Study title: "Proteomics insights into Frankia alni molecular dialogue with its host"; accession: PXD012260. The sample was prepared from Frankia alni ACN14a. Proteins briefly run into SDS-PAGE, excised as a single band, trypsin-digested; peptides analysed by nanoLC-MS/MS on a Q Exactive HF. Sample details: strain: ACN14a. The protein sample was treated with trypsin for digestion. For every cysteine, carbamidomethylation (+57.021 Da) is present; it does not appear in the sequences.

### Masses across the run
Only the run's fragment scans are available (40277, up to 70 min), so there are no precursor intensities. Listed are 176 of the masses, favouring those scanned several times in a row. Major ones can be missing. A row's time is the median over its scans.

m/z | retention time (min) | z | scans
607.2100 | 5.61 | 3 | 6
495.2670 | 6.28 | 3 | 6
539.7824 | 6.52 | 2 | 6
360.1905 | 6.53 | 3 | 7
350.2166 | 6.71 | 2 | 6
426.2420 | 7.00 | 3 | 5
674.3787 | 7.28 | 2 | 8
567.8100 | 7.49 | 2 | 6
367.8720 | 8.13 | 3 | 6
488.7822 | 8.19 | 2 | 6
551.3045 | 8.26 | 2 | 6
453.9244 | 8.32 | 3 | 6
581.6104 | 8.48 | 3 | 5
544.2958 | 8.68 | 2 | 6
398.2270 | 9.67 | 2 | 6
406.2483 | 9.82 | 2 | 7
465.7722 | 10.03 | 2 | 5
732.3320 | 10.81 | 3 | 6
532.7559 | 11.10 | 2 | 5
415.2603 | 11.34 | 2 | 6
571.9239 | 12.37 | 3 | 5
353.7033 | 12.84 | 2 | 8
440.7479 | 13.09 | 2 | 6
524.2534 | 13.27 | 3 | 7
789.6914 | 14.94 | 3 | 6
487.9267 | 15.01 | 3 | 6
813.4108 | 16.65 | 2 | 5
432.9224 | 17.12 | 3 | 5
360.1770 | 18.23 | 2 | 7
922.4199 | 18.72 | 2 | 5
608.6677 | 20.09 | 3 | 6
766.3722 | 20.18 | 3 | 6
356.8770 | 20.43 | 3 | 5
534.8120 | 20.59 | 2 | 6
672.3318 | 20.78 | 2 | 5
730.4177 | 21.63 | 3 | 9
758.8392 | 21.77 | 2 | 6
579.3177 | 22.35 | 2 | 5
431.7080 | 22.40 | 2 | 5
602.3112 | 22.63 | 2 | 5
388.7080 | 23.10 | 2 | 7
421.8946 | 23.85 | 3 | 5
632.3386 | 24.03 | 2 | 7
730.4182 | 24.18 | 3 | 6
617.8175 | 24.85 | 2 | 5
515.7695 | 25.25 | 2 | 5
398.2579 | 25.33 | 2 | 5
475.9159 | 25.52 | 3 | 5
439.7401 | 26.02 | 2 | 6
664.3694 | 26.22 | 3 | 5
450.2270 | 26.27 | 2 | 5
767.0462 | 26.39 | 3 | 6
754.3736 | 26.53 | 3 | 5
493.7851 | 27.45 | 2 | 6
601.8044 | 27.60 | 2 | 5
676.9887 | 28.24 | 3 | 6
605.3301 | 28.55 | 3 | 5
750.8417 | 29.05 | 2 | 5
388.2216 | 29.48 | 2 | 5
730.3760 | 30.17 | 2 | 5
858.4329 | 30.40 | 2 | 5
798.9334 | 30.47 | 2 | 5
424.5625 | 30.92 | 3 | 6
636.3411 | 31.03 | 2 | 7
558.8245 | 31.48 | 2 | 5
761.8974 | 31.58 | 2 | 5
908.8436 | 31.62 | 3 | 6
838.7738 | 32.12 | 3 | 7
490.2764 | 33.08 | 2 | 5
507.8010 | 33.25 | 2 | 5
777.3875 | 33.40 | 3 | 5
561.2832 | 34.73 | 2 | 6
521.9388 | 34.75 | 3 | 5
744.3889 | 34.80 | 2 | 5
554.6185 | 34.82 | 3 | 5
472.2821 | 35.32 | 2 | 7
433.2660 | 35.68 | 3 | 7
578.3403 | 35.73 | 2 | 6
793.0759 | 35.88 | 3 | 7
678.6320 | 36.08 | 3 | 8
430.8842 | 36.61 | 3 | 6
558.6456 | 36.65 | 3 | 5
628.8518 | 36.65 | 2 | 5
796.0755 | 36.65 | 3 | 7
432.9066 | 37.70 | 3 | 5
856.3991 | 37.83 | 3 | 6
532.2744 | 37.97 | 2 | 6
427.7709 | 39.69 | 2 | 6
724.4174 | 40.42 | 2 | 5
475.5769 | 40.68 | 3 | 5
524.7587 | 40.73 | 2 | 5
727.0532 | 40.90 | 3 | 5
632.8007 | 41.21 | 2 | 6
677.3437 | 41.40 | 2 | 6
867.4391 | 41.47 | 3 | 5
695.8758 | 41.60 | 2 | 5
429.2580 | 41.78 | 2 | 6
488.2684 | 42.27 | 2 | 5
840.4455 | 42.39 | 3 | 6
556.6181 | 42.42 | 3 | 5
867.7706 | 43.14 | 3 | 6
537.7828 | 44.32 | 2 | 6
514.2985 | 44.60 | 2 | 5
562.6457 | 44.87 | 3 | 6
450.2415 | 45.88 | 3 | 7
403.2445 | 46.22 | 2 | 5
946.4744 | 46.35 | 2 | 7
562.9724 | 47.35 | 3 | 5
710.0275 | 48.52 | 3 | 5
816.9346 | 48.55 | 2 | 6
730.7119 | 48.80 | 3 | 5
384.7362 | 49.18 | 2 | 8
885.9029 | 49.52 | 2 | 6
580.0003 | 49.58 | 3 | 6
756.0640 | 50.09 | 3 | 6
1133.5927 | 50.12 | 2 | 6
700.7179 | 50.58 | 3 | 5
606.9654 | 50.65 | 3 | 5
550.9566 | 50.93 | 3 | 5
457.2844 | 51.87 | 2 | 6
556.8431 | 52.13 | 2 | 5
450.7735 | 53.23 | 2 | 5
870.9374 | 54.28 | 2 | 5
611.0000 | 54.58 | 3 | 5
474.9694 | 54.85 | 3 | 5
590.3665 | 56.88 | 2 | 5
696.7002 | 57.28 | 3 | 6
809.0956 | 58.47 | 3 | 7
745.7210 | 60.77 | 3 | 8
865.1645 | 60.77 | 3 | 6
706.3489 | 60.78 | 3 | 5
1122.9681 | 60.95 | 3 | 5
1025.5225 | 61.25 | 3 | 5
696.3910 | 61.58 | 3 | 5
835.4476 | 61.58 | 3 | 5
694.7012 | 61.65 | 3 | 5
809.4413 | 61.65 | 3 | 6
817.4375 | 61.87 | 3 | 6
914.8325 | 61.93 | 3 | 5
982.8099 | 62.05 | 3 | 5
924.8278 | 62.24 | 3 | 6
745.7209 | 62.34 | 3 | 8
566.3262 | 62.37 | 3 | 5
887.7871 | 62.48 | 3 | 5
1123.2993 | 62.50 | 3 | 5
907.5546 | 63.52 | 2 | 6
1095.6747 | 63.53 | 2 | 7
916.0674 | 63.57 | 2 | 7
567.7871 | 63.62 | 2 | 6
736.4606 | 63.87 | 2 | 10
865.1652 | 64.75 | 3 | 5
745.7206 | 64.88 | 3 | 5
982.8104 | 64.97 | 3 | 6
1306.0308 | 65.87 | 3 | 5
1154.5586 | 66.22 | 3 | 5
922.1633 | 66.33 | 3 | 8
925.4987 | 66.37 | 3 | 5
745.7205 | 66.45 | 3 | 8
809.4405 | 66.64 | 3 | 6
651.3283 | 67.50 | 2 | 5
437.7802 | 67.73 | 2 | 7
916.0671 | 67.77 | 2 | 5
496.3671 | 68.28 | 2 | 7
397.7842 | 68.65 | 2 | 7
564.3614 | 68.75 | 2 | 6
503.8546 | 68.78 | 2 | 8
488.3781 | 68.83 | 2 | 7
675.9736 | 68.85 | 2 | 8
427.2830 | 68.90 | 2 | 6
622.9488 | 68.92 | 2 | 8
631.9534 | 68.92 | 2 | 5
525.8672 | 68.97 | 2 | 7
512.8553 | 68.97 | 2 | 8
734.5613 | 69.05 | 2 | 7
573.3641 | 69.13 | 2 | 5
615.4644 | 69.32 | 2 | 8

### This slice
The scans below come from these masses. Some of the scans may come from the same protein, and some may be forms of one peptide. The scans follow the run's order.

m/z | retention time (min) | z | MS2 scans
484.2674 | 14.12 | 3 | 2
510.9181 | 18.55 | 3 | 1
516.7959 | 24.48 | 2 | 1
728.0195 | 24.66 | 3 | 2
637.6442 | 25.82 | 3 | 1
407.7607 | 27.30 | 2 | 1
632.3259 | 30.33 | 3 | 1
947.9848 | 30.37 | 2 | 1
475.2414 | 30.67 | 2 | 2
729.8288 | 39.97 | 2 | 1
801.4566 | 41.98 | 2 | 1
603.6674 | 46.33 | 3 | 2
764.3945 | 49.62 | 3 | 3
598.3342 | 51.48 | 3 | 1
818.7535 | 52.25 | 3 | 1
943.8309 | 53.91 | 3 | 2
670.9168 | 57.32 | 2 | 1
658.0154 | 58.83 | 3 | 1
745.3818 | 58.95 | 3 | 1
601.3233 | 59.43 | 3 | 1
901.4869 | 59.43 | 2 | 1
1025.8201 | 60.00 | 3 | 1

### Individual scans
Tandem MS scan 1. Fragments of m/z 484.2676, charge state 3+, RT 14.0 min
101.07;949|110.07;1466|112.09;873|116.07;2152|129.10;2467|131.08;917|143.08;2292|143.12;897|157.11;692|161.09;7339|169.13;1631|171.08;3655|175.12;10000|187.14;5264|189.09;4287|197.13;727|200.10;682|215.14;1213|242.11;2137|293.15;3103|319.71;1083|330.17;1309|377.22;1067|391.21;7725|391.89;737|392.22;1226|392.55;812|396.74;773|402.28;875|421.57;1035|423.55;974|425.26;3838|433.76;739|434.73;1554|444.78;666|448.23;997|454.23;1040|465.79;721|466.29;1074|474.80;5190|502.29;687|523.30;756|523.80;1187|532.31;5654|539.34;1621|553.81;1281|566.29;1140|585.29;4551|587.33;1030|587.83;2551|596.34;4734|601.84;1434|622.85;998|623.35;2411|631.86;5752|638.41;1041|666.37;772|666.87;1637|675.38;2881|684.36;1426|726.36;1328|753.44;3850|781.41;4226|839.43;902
Call: TSAQDVPRPPARR [99%]
Source protein: Luciferase-like domain-containing protein (FRAAL0072, Q0RUI5)
Fragment assignments: 175.12 is y1 | 161.09 is a2 | 631.86 is y11^2 | 532.31 is y9^2 | 474.80 is y8^2 | 596.34 is y10^2 | 189.09 is b2 | 425.26 is y7^2 | 171.08 is b2-H2O | 675.38 is y12^2 | 587.83 is y10-NH3^2 | 623.35 is y11-NH3^2 | 242.11 is b3-H2O | 666.87 is y12-NH3^2 | 169.13 is internal VP-CO | 523.80 is y9-NH3^2 | 421.57 is y11^3 | 587.33 is y10-H2O^2 | 622.85 is y11-H2O^2 | 101.07 is imm. Q | 112.09 is imm. R-NH3 | 666.37 is y12-H2O^2 | 523.30 is y9-H2O^2 | 197.13 is internal VP | 157.11 is y1-H2O | 200.10 is internal AQ

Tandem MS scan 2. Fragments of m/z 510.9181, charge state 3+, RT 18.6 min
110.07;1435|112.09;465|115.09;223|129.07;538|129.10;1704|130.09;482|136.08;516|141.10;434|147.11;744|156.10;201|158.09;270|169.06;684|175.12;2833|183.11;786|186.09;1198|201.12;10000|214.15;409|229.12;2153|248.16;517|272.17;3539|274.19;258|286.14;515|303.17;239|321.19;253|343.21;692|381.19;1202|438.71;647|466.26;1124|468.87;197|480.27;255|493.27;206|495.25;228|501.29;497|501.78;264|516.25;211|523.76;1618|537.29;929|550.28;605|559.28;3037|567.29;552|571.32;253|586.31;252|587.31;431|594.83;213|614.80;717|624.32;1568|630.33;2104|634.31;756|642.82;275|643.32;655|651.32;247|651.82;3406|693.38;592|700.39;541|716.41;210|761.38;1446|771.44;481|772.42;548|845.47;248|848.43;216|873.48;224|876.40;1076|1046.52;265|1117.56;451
Call: DLGQAGLDHSGHAPR [99%]
Source protein: DUF1232 domain-containing protein (FRAAL2314, Q0RNC6)
Fragment assignments: 201.12 is a2 | 272.17 is y2 | 651.82 is y13^2 | 559.28 is y11^2 | 175.12 is y1 | 229.12 is b2 | 523.76 is y10^2 | 624.32 is y6 | 761.38 is y7 | 110.07 is imm. H | 381.19 is y7^2 | 186.09 is internal GQ | 876.40 is y8 | 537.29 is y5 | 614.80 is y12-NH3^2 | 343.21 is y3 | 643.32 is y13-NH3^2 | 438.71 is y8^2 | 550.28 is y11-H2O^2 | 129.07 is internal AG | 286.14 is b3 | 112.09 is imm. R-NH3 | 1117.56 is y11 | 642.82 is y13-H2O^2 | 158.09 is y1-NH3 | 1046.52 is y10 | 480.27 is y4 | 495.25 is y9^2

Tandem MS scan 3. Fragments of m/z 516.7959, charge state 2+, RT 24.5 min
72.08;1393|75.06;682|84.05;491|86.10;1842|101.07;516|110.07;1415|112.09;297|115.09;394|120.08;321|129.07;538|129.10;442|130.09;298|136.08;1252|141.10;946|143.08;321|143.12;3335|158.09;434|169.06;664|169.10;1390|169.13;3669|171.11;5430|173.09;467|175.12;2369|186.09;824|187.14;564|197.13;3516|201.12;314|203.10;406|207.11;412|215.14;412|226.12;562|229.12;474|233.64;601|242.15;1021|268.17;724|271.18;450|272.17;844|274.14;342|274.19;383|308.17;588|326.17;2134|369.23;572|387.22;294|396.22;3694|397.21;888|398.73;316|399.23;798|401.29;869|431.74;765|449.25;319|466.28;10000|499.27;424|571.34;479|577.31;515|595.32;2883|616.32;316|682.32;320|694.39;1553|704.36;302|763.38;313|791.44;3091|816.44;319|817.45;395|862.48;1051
Call: AVAPVEPPPR [99%]
Source protein: Luciferase-like domain-containing protein (FRAAL0072, Q0RUI5)
Fragment assignments: 466.28 is y4 | 171.11 is b2 | 396.22 is y7^2 | 169.13 is internal PV-CO | 197.13 is internal PV | 143.12 is a2 | 791.44 is y7 | 595.32 is y5 | 175.12 is y1 | 326.17 is internal PVE | 694.39 is y6 | 72.08 is imm. V | 169.10 is internal AP | 862.48 is y8 | 242.15 is b3 | 141.10 is internal AP-CO | 397.21 is internal APVE | 272.17 is y2 | 431.74 is y8^2 | 268.17 is internal VAP | 369.23 is y3 | 577.31 is y5-H2O | 84.05 is imm. E-H2O | 229.12 is internal VE | 158.09 is y1-NH3 | 449.25 is y4-NH3 | 201.12 is internal VE-CO | 112.09 is imm. R-NH3 | 387.22 is y7-H2O^2

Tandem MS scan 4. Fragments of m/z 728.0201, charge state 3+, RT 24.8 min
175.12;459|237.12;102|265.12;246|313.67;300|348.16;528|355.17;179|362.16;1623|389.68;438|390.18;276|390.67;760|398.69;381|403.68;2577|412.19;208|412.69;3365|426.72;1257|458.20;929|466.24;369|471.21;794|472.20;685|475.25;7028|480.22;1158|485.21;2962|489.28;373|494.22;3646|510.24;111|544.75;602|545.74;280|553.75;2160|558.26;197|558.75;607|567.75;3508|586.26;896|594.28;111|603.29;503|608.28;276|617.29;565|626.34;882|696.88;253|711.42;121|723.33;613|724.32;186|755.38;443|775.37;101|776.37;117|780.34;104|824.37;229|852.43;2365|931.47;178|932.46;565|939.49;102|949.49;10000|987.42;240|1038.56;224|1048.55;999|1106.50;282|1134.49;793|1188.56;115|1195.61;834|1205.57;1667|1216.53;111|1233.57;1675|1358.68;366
Call: DRADGAHTYFVPPEHTAAAR [99%]
Source protein: Luciferase-like domain-containing protein (FRAAL0072, Q0RUI5)
Fragment assignments: 949.49 is y9 | 475.25 is y9^2 | 494.22 is b9^2 | 567.75 is b10^2 | 412.69 is b8^2 | 485.21 is b9-H2O^2 | 403.68 is b8-H2O^2 | 852.43 is y8 | 1233.57 is b11 | 1205.57 is a11 | 362.16 is b7^2 | 426.72 is y8^2 | 1048.55 is y10 | 458.20 is b4 | 586.26 is b6 | 626.34 is y6 | 1195.61 is y11 | 1134.49 is b10 | 558.75 is b10-H2O^2 | 617.29 is b11^2 | 932.46 is y9-NH3 | 175.12 is y1 | 755.38 is y7 | 489.28 is y5 | 466.24 is y9-H2O^2 | 1358.68 is y12 | 313.67 is y6^2 | 1106.50 is a10 | 608.28 is b11-H2O^2 | 265.12 is internal TY | 987.42 is b9 | 824.37 is b8 | 412.19 is internal TYF | 558.26 is a6 | 931.47 is y9-H2O | 1216.53 is b11-NH3 | 237.12 is internal TY-CO

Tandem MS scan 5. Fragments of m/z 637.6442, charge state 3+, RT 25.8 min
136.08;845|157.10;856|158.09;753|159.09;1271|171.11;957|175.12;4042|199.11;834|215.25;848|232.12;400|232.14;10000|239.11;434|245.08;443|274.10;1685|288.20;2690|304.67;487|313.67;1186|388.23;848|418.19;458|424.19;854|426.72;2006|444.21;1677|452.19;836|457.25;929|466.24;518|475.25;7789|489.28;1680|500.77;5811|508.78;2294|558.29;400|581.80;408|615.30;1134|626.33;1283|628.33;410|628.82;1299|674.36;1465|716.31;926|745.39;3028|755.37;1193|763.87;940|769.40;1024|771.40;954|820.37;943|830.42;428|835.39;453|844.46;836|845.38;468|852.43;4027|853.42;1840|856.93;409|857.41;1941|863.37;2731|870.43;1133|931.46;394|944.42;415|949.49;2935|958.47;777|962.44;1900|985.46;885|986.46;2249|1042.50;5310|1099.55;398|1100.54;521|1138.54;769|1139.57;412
Against scan 4, this peptide measures about 271.13 Da lighter. Recurring here: scan 4's y5, y6, y6^2, y7, y8, y8^2, y9 and y9^2. Shifted by that mass: scan 4's b9 to 716.31 (b7 here), b10 to 863.37 (b8 here), b11 to 962.44 (b9 here).
Call: ADGAHTYFVPPEHTAAAR [99%]
Source protein: Luciferase-like domain-containing protein (FRAAL0072, Q0RUI5)
Fragment assignments: 475.25 is y9^2 | 175.12 is y1 | 852.43 is y8 | 949.49 is y9 | 863.37 is b8 | 426.72 is y8^2 | 962.44 is b9 | 489.28 is y5 | 626.33 is y6 | 755.37 is y7 | 313.67 is y6^2 | 716.31 is b7 | 424.19 is a5 | 388.23 is y4 | 136.08 is imm. Y | 452.19 is b5 | 1138.54 is b11-H2O | 158.09 is y1-NH3 | 466.24 is y9-H2O^2 | 304.67 is y6-H2O^2 | 944.42 is b9-H2O

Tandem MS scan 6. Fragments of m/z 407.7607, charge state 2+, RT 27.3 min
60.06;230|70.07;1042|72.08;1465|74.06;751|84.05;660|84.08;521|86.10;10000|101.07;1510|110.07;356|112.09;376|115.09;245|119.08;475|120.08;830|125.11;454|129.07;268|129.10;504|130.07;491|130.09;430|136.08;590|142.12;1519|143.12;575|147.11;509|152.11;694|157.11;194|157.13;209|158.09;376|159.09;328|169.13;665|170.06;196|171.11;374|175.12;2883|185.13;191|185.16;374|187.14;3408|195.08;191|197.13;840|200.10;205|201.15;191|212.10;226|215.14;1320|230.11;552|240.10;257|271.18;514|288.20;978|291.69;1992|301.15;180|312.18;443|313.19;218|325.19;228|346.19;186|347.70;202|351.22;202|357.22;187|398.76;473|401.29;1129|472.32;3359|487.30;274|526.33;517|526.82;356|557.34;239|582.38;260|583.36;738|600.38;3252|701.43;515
Call: LTQAIIR [99%]
Source protein: Acetyltransferase (Partial match) (FRAAL0373, Q0RTP9)
Fragment assignments: 86.10 is imm. L/I | 187.14 is a2 | 472.32 is y4 | 600.38 is y5 | 175.12 is y1 | 101.07 is imm. Q | 215.14 is b2 | 401.29 is y3 | 288.20 is y2 | 197.13 is b2-H2O | 74.06 is imm. T | 583.36 is y5-NH3 | 84.05 is imm. Q-NH3 | 230.11 is internal TQ | 701.43 is y6 | 271.18 is y2-NH3 | 112.09 is imm. R-NH3 | 158.09 is y1-NH3 | 325.19 is b3-H2O | 212.10 is internal TQ-H2O | 313.19 is internal QAI | 157.13 is internal AI-CO | 200.10 is internal QA | 351.22 is y6^2 | 157.11 is y1-H2O | 185.13 is internal AI | 301.15 is internal TQA

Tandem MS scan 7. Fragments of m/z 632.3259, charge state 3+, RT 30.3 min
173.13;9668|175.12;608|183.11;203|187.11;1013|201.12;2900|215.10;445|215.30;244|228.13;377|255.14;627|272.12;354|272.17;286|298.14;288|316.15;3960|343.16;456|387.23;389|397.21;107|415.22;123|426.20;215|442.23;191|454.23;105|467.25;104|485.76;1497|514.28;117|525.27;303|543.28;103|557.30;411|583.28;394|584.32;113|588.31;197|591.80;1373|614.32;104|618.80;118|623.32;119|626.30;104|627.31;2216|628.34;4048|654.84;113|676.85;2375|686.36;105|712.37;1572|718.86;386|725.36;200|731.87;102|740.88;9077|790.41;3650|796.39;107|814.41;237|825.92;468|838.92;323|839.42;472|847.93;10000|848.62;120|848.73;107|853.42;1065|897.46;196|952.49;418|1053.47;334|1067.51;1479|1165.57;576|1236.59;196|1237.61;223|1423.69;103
Call: TVDVGAVAPDRADAPSTPR [99%]
Source protein: Acetyltransferase (Partial match) (FRAAL0373, Q0RTP9)
Fragment assignments: 847.93 is y17^2 | 173.13 is a2 | 740.88 is y15^2 | 628.34 is y6 | 316.15 is b3 | 790.41 is y16^2 | 201.12 is b2 | 676.85 is y13^2 | 627.31 is y12^2 | 712.37 is y14^2 | 485.76 is y9^2 | 1067.51 is y10-H2O | 591.80 is y11^2 | 187.11 is internal VD-CO | 255.14 is y2-NH3 | 175.12 is y1 | 1165.57 is y11-NH3 | 839.42 is y17-NH3^2 | 343.16 is internal DVGA | 215.10 is internal VD | 557.30 is y5 | 583.28 is y11-NH3^2 | 387.23 is a4 | 228.13 is internal VGA | 272.12 is internal DVG | 838.92 is y17-H2O^2 | 525.27 is b6-H2O | 298.14 is b3-H2O | 272.17 is y2 | 814.41 is y8 | 183.11 is b2-H2O | 725.36 is y7-H2O | 897.46 is y18^2 | 1236.59 is y12-NH3 | 415.22 is b4 | 618.80 is y12-NH3^2 | 397.21 is b4-H2O | 796.39 is y8-H2O | 454.23 is b5-H2O | 543.28 is b6 | 731.87 is y15-H2O^2

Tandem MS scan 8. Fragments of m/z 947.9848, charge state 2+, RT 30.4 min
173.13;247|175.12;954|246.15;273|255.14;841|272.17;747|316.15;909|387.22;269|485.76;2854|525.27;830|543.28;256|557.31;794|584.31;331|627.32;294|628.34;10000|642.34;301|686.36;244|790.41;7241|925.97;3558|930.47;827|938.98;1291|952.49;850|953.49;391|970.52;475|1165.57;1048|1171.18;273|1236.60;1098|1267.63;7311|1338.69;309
Same neutral mass as scan 7, in a different charge state and at about the same time. Recurring here: scan 7's b6, y1, y2, y5, y6, y9^2, y12^2 and y16^2.
Call: TVDVGAVAPDRADAPSTPR [90%]
Source protein: Acetyltransferase (Partial match) (FRAAL0373, Q0RTP9)
Fragment assignments: 628.34 is y6 | 1267.63 is b13 | 790.41 is y16^2 | 485.76 is y9^2 | 938.98 is parent-H2O^2 | 1236.60 is y12-NH3 | 1165.57 is y11-NH3 | 175.12 is y1 | 316.15 is b3 | 952.49 is y9-H2O | 255.14 is y2-NH3 | 525.27 is b6-H2O | 557.31 is y5 | 272.17 is y2 | 970.52 is y9 | 953.49 is y9-NH3 | 642.34 is b7 | 627.32 is y12^2 | 543.28 is b6 | 173.13 is a2

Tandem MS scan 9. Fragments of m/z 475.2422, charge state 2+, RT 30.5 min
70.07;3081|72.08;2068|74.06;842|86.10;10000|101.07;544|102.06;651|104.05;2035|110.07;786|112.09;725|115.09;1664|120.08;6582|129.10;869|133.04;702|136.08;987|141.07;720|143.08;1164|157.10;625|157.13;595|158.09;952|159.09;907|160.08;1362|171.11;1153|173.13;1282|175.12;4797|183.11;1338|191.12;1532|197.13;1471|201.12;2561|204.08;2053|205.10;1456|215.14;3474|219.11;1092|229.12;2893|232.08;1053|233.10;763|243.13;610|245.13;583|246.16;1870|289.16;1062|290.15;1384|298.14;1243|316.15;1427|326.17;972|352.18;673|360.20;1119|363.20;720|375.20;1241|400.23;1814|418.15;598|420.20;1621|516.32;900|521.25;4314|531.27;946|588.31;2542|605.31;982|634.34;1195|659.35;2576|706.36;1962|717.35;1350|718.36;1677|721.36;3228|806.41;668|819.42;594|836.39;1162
Call: LDSLTMGGR [99%]
Source protein: Limonene-1,2-epoxide hydrolase (FRAAL3429, Q0RK85)
Fragment assignments: 86.10 is imm. L/I | 175.12 is y1 | 521.25 is y5 | 721.36 is y7 | 229.12 is b2 | 201.12 is a2 | 104.05 is imm. M | 420.20 is y4 | 316.15 is b3 | 298.14 is b3-H2O | 634.34 is y6 | 836.39 is y8 | 289.16 is y3 | 158.09 is y1-NH3 | 74.06 is imm. T | 112.09 is imm. R-NH3 | 352.18 is y7-H2O^2

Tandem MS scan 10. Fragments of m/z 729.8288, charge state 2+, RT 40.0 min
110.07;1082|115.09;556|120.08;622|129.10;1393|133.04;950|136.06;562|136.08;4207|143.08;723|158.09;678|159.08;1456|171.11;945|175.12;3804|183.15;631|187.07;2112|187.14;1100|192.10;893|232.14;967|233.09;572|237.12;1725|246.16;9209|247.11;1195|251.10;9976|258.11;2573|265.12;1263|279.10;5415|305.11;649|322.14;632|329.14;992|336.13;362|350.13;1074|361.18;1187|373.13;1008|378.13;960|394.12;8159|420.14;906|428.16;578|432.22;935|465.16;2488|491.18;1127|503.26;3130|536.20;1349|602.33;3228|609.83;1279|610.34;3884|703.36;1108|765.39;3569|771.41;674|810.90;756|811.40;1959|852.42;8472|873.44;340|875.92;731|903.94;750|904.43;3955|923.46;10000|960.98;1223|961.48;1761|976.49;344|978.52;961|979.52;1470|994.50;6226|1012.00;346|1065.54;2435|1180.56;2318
Call: DYDAAASYVAADAR [99%]
Source protein: Limonene-1,2-epoxide hydrolase (FRAAL3429, Q0RK85)
Fragment assignments: 923.46 is y9 | 251.10 is a2 | 246.16 is y2 | 852.42 is y8 | 394.12 is b3 | 994.50 is y10 | 279.10 is b2 | 136.08 is imm. Y | 175.12 is y1 | 765.39 is y7 | 602.33 is y6 | 503.26 is y5 | 258.11 is internal DAA | 465.16 is b4 | 1065.54 is y11 | 1180.56 is y12 | 187.07 is internal DA | 159.08 is internal AS | 536.20 is b5 | 361.18 is y3 | 350.13 is internal YDA | 329.14 is internal DAAA | 171.11 is internal VA | 432.22 is y4 | 143.08 is internal AA | 158.09 is y1-NH3 | 322.14 is internal ASY | 115.09 is internal AA-CO | 976.49 is y10-H2O

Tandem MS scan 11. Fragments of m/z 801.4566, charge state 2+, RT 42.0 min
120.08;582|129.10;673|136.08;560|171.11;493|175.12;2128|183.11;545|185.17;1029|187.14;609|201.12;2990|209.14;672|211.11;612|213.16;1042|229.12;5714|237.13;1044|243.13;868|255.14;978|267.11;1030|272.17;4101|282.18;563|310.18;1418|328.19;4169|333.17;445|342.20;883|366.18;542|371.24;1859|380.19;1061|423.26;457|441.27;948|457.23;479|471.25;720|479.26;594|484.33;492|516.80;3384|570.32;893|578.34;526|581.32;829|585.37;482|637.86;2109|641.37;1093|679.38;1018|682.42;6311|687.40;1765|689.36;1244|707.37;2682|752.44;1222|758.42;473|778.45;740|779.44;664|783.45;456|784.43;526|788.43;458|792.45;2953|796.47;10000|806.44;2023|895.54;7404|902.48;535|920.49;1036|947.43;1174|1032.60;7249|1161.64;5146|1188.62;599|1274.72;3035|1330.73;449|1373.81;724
Call: EVVLEHVNPTLVPR [99%]
Source protein: ATP-dependent Clp protease ATP-binding subunit ClpX (clpX, Q0RPH1)
Fragment assignments: 796.47 is y7 | 895.54 is y8 | 1032.60 is y9 | 682.42 is y6 | 229.12 is b2 | 1161.64 is y10 | 328.19 is b3 | 272.17 is y2 | 516.80 is y9^2 | 1274.72 is y11 | 201.12 is a2 | 792.45 is parent-H2O^2 | 707.37 is b6 | 175.12 is y1 | 637.86 is y11^2 | 806.44 is b7 | 371.24 is y3 | 687.40 is y12^2 | 310.18 is b3-H2O | 689.36 is b6-H2O | 380.19 is internal LEH | 237.13 is internal HV | 213.16 is internal VL | 920.49 is b8 | 267.11 is internal EH | 185.17 is internal VL-CO | 679.38 is a6 | 255.14 is y2-NH3 | 441.27 is b4 | 570.32 is b5 | 342.20 is internal VLE | 243.13 is internal LE | 581.32 is y10^2 | 778.45 is a7 | 209.14 is internal HV-CO | 779.44 is y7-NH3 | 211.11 is b2-H2O | 479.26 is internal VLEH | 366.18 is internal EHV | 902.48 is b8-H2O | 484.33 is y4 | 585.37 is y5 | 788.43 is b7-H2O | 423.26 is b4-H2O | 1330.73 is b12

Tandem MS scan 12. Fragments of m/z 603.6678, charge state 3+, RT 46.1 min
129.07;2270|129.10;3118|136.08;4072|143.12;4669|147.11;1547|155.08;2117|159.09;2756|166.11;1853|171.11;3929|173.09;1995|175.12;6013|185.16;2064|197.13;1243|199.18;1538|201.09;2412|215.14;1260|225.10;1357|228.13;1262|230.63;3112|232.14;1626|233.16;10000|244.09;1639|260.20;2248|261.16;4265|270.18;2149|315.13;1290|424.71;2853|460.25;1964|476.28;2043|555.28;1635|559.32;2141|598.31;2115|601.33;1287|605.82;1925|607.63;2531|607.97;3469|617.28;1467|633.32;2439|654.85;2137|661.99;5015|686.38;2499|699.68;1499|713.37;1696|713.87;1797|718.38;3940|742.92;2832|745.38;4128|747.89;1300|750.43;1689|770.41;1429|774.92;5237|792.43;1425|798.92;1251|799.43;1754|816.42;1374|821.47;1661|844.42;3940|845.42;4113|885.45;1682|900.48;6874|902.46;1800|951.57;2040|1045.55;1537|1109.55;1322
Call: FLLGLGVSHAELM(+15.99)HIR [90%]
Source protein: Luciferase-like domain-containing protein (FRAAL0072, Q0RUI5)
Fragment assignments: 233.16 is a2 | 175.12 is y1 | 774.92 is y14^2 | 261.16 is b2 | 718.38 is y13^2 | 742.92 is y14-CH4SO^2 | 686.38 is y13-CH4SO^2 | 633.32 is y11^2 | 270.18 is internal LGV | 750.43 is y6-CH4SO | 885.45 is y7 | 821.47 is y7-CH4SO | 555.28 is y9^2 | 1045.55 is y9-CH4SO | 1109.55 is y9 | 228.13 is internal GLG

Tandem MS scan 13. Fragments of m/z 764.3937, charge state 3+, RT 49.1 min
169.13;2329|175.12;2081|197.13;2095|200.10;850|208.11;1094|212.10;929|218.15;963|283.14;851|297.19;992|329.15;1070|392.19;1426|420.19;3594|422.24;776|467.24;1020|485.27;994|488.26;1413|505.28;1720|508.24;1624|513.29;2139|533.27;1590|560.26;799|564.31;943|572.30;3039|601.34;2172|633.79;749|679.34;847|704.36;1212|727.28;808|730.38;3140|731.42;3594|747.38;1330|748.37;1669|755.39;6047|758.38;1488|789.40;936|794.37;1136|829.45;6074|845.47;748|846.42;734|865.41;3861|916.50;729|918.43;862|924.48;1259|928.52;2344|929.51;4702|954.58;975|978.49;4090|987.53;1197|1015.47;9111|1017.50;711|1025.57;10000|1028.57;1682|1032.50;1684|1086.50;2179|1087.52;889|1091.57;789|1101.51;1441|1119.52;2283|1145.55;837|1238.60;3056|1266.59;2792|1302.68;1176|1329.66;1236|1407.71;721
Call: YFRPGPAGADSFPVVELQQGR [99%]
Source protein: Beta-ureidopropionase (Beta-alanine synthase) (N-carbamoyl-beta-alanine amidohydrolase) (FRAAL0165, Q0RU99)
Fragment assignments: 1025.57 is y9 | 1015.47 is b10-NH3 | 829.45 is y7 | 730.38 is y6 | 1238.60 is a12 | 1266.59 is b12 | 928.52 is y8 | 169.13 is internal PV-CO | 1119.52 is b11 | 601.34 is y5 | 513.29 is y9^2 | 197.13 is internal PV | 175.12 is y1 | 1032.50 is b10 | 508.24 is b10-NH3^2 | 758.38 is parent-H2O^3 | 1101.51 is b11-H2O | 488.26 is y4 | 467.24 is b3 | 789.40 is b7 | 283.14 is a2 | 200.10 is internal AGA | 679.34 is y12-NH3^2 | 560.26 is b11^2 | 633.79 is b12^2 | 846.42 is b8

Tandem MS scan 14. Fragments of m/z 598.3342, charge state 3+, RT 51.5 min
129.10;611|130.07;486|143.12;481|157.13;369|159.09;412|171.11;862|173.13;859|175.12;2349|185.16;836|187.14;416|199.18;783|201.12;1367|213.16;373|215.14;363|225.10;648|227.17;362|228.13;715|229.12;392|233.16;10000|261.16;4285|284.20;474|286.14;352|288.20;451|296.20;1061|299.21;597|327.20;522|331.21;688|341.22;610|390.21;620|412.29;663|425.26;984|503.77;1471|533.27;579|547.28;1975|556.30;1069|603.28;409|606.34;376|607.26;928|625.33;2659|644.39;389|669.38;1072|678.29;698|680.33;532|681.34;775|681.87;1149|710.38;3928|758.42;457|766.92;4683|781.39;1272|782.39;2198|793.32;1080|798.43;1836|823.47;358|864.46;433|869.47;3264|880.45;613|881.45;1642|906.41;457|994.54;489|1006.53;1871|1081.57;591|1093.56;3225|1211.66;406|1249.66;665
Relative to scan 12, this peptide measures about 16.00 Da lighter. Recurring here: that scan's b2 and y1. Shifted by that mass, divided by the ion's charge: scan 12's y7 to 869.47, y9 to 1093.56, y9^2 to 547.28, y11^2 to 625.33, y13^2 to 710.38.
Call: FLLGLGVSHAELMHIR [99%]
Source protein: Luciferase-like domain-containing protein (FRAAL0072, Q0RUI5)
Fragment assignments: 233.16 is a2 | 766.92 is y14^2 | 261.16 is b2 | 710.38 is y13^2 | 869.47 is y7 | 1093.56 is y9 | 625.33 is y11^2 | 175.12 is y1 | 547.28 is y9^2 | 1006.53 is y8 | 798.43 is y6 | 503.77 is y8^2 | 681.87 is y12^2 | 669.38 is y5 | 556.30 is y4 | 425.26 is y3 | 171.11 is internal LG | 199.18 is internal LL-CO | 228.13 is internal GLG | 1249.66 is y11 | 225.10 is internal SH | 341.22 is internal LGLG | 327.20 is internal GLGV | 143.12 is internal LG-CO | 284.20 is internal LLG | 758.42 is y14-NH3^2 | 288.20 is y2 | 227.17 is internal LL | 823.47 is y15^2
Probably mixed in: ISIVTFSDVGR (2+), giving 201.12 is b2 | 331.21 is y3 | 680.33 is y6 | 781.39 is y7 | 880.45 is y8

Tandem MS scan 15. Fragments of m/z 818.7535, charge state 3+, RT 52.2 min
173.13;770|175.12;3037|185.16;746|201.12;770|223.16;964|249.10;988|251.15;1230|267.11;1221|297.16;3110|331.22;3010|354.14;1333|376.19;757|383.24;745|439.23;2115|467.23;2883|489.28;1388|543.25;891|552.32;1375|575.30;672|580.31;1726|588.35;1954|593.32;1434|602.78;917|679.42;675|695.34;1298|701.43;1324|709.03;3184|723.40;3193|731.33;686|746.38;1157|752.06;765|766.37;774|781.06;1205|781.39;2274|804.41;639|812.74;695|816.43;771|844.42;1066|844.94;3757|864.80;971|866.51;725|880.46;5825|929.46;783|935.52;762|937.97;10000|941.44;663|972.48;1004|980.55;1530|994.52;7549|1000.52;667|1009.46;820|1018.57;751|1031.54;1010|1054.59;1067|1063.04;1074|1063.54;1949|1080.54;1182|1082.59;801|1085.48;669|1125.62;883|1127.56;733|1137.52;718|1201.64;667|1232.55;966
Call: ISEHLDAGADQVAVQVLDFDRR [99%]
Source protein: Luciferase-like domain-containing protein (FRAAL0072, Q0RUI5)
Fragment assignments: 937.97 is y17^2 | 994.52 is y18^2 | 880.46 is y16^2 | 844.94 is y15^2 | 723.40 is y12^2 | 709.03 is y19^3 | 297.16 is y4^2 | 175.12 is y1 | 331.22 is y2 | 467.23 is b4 | 781.39 is y21^3 13C | 439.23 is a4 | 1063.54 is y19^2 13C | 580.31 is b5 | 593.32 is y4 | 552.32 is a5 | 354.14 is internal SEH | 695.34 is b6 | 251.15 is internal HL | 267.11 is internal EH | 781.06 is y21^3 | 1063.04 is y19^2 | 1031.54 is y8-NH3 | 249.10 is internal EH-H2O | 223.16 is internal HL-CO | 1009.46 is b10 | 929.46 is y17-NH3^2 | 766.37 is b7 | 816.43 is y14^2 | 201.12 is b2 | 173.13 is a2 | 1127.56 is y20^2 | 1137.52 is b11 | 812.74 is parent-H2O^3 | 575.30 is y4-H2O | 1201.64 is y10-NH3 | 804.41 is y6-NH3
Probably mixed in: AGEAEQVERDFVASTGVDLVHVK (3+), giving 383.24 is y3 | 866.51 is y8 | 1054.59 is y10 | 1085.48 is b10 | 1125.62 is y11 | 1232.55 is b11

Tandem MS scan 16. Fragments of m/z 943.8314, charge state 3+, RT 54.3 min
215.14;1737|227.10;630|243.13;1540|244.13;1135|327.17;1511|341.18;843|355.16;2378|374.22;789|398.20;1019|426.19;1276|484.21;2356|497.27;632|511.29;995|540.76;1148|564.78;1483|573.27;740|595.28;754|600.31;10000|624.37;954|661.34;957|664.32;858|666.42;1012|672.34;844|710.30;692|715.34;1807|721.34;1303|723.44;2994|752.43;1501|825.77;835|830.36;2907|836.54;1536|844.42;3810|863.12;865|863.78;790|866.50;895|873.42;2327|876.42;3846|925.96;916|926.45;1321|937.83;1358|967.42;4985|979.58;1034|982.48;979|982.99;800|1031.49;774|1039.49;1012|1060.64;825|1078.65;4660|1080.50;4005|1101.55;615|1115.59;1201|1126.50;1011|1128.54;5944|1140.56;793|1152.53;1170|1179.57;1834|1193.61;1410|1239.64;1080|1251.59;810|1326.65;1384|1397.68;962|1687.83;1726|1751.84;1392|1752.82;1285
Call: EILGPDKLLVPEQAFVLHDDPEQAR [99%]
Source protein: Luciferase-like domain-containing protein (FRAAL0072, Q0RUI5)
Fragment assignments: 600.31 is y5 | 967.42 is y8 | 1078.65 is b10 | 1080.50 is y9 | 876.42 is y15^2 | 830.36 is y7 | 355.16 is internal PEQ | 484.21 is y8^2 | 1179.57 is y10 | 715.34 is y6 | 215.14 is a2 | 243.13 is b2 | 752.43 is b14^2 | 1751.84 is y15 | 1326.65 is y11 | 937.83 is parent-H2O^3 | 1115.59 is b20^2 | 540.76 is y9^2 | 979.58 is b9 | 398.20 is internal GPDK | 666.42 is internal PDKLLV | 1397.68 is y12 | 925.96 is y16^2 | 866.50 is b8 | 863.12 is y23^3 | 672.34 is internal PEQAFV | 341.18 is internal PDK | 1060.64 is b10-H2O | 374.22 is y3 | 573.27 is internal PEQAF | 227.10 is internal PE
Probably mixed in: SGVTVAIEDVVAPPNKAEILDDYEQR (3+), giving 244.13 is b3 | 595.28 is y4 | 1251.59 is y10 | 1687.83 is y14

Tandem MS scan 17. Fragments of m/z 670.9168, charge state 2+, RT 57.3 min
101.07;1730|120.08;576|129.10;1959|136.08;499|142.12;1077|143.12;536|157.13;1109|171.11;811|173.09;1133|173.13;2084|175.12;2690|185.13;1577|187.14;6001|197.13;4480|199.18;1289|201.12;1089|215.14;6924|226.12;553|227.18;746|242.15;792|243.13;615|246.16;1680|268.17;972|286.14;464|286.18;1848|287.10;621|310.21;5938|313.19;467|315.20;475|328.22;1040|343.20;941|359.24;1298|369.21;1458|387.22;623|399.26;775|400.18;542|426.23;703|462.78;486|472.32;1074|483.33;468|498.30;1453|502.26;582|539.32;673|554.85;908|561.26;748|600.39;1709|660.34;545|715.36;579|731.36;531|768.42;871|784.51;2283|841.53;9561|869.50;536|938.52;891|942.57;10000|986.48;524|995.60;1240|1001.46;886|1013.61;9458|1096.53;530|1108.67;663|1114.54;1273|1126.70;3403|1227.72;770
Call: ITIATGIAQILAR [99%]
Source protein: Luciferase-like domain-containing protein (FRAAL0072, Q0RUI5)
Fragment assignments: 942.57 is y9 | 841.53 is y8 | 1013.61 is y10 | 215.14 is b2 | 187.14 is a2 | 310.21 is b3-H2O | 197.13 is b2-H2O | 1126.70 is y11 | 175.12 is y1 | 784.51 is y7 | 286.18 is internal TIA | 101.07 is imm. Q | 246.16 is y2 | 185.13 is internal IA | 498.30 is y10-H2O^2 | 359.24 is y3 | 199.18 is internal IL-CO | 995.60 is y10-H2O | 173.09 is internal AT | 157.13 is internal IA-CO | 472.32 is y4 | 328.22 is b3 | 268.17 is internal TIA-H2O | 343.20 is internal IATG | 554.85 is y11-H2O^2 | 171.11 is internal GI | 242.15 is internal QI | 399.26 is b4 | 227.18 is internal IL | 539.32 is b6-H2O | 387.22 is internal TIAT | 143.12 is internal GI-CO | 869.50 is b9 | 462.78 is y9-H2O^2 | 313.19 is internal IAQ

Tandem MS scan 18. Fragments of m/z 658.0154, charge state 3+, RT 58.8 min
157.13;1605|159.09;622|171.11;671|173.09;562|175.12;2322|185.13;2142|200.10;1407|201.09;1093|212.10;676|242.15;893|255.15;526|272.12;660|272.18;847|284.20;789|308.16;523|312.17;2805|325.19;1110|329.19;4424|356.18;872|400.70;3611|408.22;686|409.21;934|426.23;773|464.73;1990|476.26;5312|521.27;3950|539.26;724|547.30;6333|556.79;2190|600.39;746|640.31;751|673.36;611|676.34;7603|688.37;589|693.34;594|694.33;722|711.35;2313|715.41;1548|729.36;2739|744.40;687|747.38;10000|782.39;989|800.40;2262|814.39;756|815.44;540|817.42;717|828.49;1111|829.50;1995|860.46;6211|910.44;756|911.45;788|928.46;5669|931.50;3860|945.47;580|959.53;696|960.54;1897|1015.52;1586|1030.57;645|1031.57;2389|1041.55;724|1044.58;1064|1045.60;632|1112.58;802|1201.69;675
Call: NPLTMTAAQLALAEAFPGR [95%]
Source protein: Luciferase-like domain-containing protein (FRAAL0072, Q0RUI5)
Fragment assignments: 747.38 is y7 | 676.34 is y6 | 547.30 is y5 | 860.46 is y8 | 928.46 is b9 | 476.26 is y4 | 329.19 is y3 | 931.50 is y9 | 312.17 is y3-NH3 | 729.36 is b7 | 175.12 is y1 | 711.35 is b7-H2O | 800.40 is b8 | 185.13 is internal LA | 157.13 is internal LA-CO | 200.10 is internal AQ | 325.19 is b3 | 201.09 is internal AE | 1044.58 is y10 | 782.39 is b8-H2O | 409.21 is b4-NH3 | 242.15 is internal QL | 1112.58 is b11 | 911.45 is b9-H2O 13C | 426.23 is b4 | 910.44 is b9-H2O | 640.31 is b6-H2O | 539.26 is b5-H2O | 1041.55 is b10 | 408.22 is b4-H2O | 212.10 is b2 | 272.12 is internal AEA | 173.09 is internal TA | 308.16 is b3-NH3

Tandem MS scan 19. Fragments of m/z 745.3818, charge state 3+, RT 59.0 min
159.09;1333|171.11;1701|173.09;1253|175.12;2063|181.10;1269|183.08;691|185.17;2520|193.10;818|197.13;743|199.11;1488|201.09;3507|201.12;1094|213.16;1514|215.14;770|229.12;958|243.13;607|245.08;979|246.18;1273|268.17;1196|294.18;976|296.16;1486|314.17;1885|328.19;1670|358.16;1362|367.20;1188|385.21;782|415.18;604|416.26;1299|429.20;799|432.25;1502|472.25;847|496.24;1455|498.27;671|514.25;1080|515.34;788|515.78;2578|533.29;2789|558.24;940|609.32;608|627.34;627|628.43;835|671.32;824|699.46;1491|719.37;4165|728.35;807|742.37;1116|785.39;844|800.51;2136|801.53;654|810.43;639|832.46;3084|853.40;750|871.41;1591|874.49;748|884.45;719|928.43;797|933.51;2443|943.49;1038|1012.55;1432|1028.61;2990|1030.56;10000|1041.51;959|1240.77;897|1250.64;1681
Call: EAIAELDELGYPTLWTGEVK [99%]
Source protein: Luciferase-like domain-containing protein (FRAAL0072, Q0RUI5)
Fragment assignments: 1030.56 is y9 | 719.37 is y6 | 201.09 is b2 | 832.46 is y7 | 533.29 is y5 | 515.78 is y9^2 | 933.51 is y8 | 314.17 is b3 | 171.11 is internal LG | 1250.64 is y11 | 871.41 is b8 | 432.25 is y4 | 199.11 is internal PT | 296.16 is b3-H2O | 496.24 is b5-H2O | 1012.55 is y9-H2O | 358.16 is internal ELD | 159.09 is imm. W | 246.18 is y2 | 181.10 is internal PT-H2O | 173.09 is a2 | 367.20 is b4-H2O | 742.37 is b7 | 201.12 is internal LD-CO | 514.25 is b5 | 245.08 is internal DE | 1041.51 is b10 | 229.12 is internal LD | 429.20 is internal AELD | 385.21 is b4 | 215.14 is internal TL | 853.40 is b8-H2O | 197.13 is internal TL-H2O | 183.08 is b2-H2O | 498.27 is internal PTLW | 627.34 is b6 | 609.32 is b6-H2O | 243.13 is internal EL | 415.18 is internal DELG

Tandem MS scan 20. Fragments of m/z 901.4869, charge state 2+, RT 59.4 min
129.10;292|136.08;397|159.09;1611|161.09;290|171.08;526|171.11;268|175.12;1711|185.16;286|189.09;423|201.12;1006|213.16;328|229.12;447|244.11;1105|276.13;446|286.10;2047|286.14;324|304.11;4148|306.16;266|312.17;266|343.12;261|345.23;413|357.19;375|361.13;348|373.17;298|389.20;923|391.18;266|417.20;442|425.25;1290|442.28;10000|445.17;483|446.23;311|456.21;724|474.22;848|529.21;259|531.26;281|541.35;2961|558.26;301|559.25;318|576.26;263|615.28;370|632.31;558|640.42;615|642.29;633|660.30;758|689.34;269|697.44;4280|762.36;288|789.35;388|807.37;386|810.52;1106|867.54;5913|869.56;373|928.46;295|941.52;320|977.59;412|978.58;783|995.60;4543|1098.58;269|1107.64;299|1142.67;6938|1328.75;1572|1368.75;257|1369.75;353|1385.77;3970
Call: TSDIGWFQGLGVVPGLR [99%]
Source protein: Acetyltransferase (Partial match) (FRAAL0373, Q0RTP9)
Fragment assignments: 442.28 is y4 | 1142.67 is y11 | 867.54 is y9 | 995.60 is y10 | 697.44 is y7 | 304.11 is b3 | 1385.77 is y13 | 541.35 is y5 | 286.10 is b3-H2O | 175.12 is y1 | 159.09 is imm. W | 1328.75 is y12 | 425.25 is y4-NH3 | 810.52 is y8 | 244.11 is internal GW | 201.12 is internal DI-CO | 389.20 is a4 | 474.22 is b5 | 978.58 is y10-NH3 | 660.30 is b6 | 456.21 is b5-H2O | 642.29 is b6-H2O | 640.42 is y6 | 632.31 is a6 | 171.08 is b2-H2O | 229.12 is internal DI | 276.13 is internal FQ | 417.20 is b4 | 189.09 is b2 | 345.23 is y3 | 789.35 is b7-H2O | 807.37 is b7 | 357.19 is internal IGW | 1369.75 is y13-NH3 13C | 286.14 is internal DIG | 446.23 is a5 | 373.17 is internal SDIG | 161.09 is a2 | 171.11 is internal IG | 391.18 is internal GWF | 1368.75 is y13-NH3

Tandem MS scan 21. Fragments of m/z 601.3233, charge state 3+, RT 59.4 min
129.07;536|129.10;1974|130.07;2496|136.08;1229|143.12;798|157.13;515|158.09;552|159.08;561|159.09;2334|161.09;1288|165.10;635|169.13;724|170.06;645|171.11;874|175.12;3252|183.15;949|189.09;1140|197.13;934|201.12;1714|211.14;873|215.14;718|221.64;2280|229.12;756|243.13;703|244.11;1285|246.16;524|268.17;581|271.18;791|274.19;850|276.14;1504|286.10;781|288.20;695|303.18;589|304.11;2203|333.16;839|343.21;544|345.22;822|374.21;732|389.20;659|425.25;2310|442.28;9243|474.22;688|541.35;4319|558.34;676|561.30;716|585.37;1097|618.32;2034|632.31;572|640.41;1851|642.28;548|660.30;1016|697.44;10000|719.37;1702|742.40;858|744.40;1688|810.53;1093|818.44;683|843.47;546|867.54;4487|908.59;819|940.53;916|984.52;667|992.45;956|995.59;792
Same neutral mass as scan 20, in a different charge state and at about the same time. Shared peaks include that scan's y3, y4, y5, y6, y7, y8, y9 and y10.
Call: TSDIGWFQGLGVVPGLR [99%]
Source protein: Acetyltransferase (Partial match) (FRAAL0373, Q0RTP9)
Fragment assignments: 697.44 is y7 | 442.28 is y4 | 867.54 is y9 | 541.35 is y5 | 175.12 is y1 | 159.09 is imm. W | 425.25 is y4-NH3 | 221.64 is y4^2 | 304.11 is b3 | 640.41 is y6 | 201.12 is internal DI-CO | 276.14 is internal FQ | 161.09 is a2 | 244.11 is internal GW | 189.09 is b2 | 810.53 is y8 | 660.30 is b6 | 992.45 is b9 | 197.13 is internal VP | 171.11 is internal IG | 333.16 is internal FQG | 345.22 is y3 | 143.12 is internal IG-CO | 995.59 is y10 | 271.18 is y5^2 | 286.10 is b3-H2O | 229.12 is internal DI | 169.13 is internal VP-CO | 288.20 is y2 | 474.22 is b5 | 268.17 is internal PGL | 632.31 is a6 | 158.09 is y1-NH3 | 642.28 is b6-H2O
Probably mixed in: YGLVNVLTPVGEALAGAR (3+), giving 246.16 is y2 | 303.18 is y3 | 374.21 is y4 | 558.34 is y6 | 744.40 is y8 | 843.47 is y9

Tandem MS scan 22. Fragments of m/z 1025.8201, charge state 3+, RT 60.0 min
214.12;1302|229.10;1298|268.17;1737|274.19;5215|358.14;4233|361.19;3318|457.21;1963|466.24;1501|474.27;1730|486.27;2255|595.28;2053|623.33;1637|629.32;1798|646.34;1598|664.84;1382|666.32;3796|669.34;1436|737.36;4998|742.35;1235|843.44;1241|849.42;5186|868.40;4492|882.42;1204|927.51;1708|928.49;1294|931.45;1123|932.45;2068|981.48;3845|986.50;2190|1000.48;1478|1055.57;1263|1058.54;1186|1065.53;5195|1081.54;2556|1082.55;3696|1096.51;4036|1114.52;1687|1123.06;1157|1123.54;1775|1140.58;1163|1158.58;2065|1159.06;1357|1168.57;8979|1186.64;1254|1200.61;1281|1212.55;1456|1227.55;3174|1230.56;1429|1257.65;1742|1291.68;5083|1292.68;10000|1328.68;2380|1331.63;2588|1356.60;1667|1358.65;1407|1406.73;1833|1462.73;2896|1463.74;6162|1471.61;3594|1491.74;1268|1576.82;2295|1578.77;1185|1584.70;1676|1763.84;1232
Call: GAPYTRPLAQMAAYLDEMDLMAAEQYR [99%]
Source protein: Luciferase-like domain-containing protein (FRAAL0072, Q0RUI5)
Fragment assignments: 1463.74 is a14 | 737.36 is y6 | 868.40 is y7 | 1096.51 is y9 | 981.48 is y8 | 666.32 is y5 | 1471.61 is y12 | 1227.55 is y10 | 1328.68 is b13 | 595.28 is y4 | 629.32 is b12^2 | 1257.65 is b12 | 927.51 is b9 | 1584.70 is y13 | 1356.60 is y11 | 646.34 is b6 | 466.24 is y3 | 664.84 is b13^2 | 1491.74 is b14 | 1055.57 is b10

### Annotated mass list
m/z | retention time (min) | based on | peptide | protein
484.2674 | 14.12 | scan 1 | TSAQDVPRPPARR | Luciferase-like domain-containing protein (Q0RUI5)
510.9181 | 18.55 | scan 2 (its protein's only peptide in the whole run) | DLGQAGLDHSGHAPR | DUF1232 domain-containing protein (Q0RNC6) (rests on one peptide)
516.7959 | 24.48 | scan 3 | AVAPVEPPPR | Luciferase-like domain-containing protein (Q0RUI5)
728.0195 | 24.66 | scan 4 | DRADGAHTYFVPPEHTAAAR | Luciferase-like domain-containing protein (Q0RUI5)
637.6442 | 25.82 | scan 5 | ADGAHTYFVPPEHTAAAR | Luciferase-like domain-containing protein (Q0RUI5)
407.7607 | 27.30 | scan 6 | LTQAIIR | Acetyltransferase (Partial match) (Q0RTP9)
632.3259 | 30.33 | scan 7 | TVDVGAVAPDRADAPSTPR | Acetyltransferase (Partial match) (Q0RTP9)
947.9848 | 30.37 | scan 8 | TVDVGAVAPDRADAPSTPR | Acetyltransferase (Partial match) (Q0RTP9)
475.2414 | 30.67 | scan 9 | LDSLTMGGR | Limonene-1,2-epoxide hydrolase (Q0RK85)
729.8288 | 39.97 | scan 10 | DYDAAASYVAADAR | Limonene-1,2-epoxide hydrolase (Q0RK85)
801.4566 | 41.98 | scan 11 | EVVLEHVNPTLVPR | clpX
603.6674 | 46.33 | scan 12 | FLLGLGVSHAELM(+15.99)HIR | Luciferase-like domain-containing protein (Q0RUI5)
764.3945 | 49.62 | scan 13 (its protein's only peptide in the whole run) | YFRPGPAGADSFPVVELQQGR | Beta-ureidopropionase (Beta-alanine synthase) (N-carbamoyl-beta-alanine amidohydrolase) (Q0RU99) (rests on one peptide)
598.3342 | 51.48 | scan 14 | FLLGLGVSHAELMHIR | Luciferase-like domain-containing protein (Q0RUI5)
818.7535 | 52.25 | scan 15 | ISEHLDAGADQVAVQVLDFDRR | Luciferase-like domain-containing protein (Q0RUI5)
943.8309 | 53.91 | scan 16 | EILGPDKLLVPEQAFVLHDDPEQAR | Luciferase-like domain-containing protein (Q0RUI5)
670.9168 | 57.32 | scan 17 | ITIATGIAQILAR | Luciferase-like domain-containing protein (Q0RUI5)
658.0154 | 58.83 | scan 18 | NPLTMTAAQLALAEAFPGR | Luciferase-like domain-containing protein (Q0RUI5)
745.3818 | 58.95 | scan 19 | EAIAELDELGYPTLWTGEVK | Luciferase-like domain-containing protein (Q0RUI5)
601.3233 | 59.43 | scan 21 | TSDIGWFQGLGVVPGLR | Acetyltransferase (Partial match) (Q0RTP9)
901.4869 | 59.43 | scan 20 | TSDIGWFQGLGVVPGLR | Acetyltransferase (Partial match) (Q0RTP9)
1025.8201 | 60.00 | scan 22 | GAPYTRPLAQMAAYLDEMDLMAAEQYR | Luciferase-like domain-containing protein (Q0RUI5)

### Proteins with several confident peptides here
- Scans 1, 3, 4, 5, 12, 14, 15, 16, 17, 18, 19 and 22: 11 peptides of Luciferase-like domain-containing protein (FRAAL0072, Q0RUI5). These scans cover residues 2-14, 36-55, 73-157, 172-216 and 271-292 of its 309 residues.
- Scans 6, 7, 8, 20 and 21: 3 peptides of Acetyltransferase (Partial match) (FRAAL0373, Q0RTP9). These scans cover residues 92-108, 175-181 and 194-212 of its 212 residues.
- Scans 9 and 10: 2 peptides of Limonene-1,2-epoxide hydrolase (FRAAL3429, Q0RK85). These scans cover residues 20-33 and 82-90 of its 127 residues.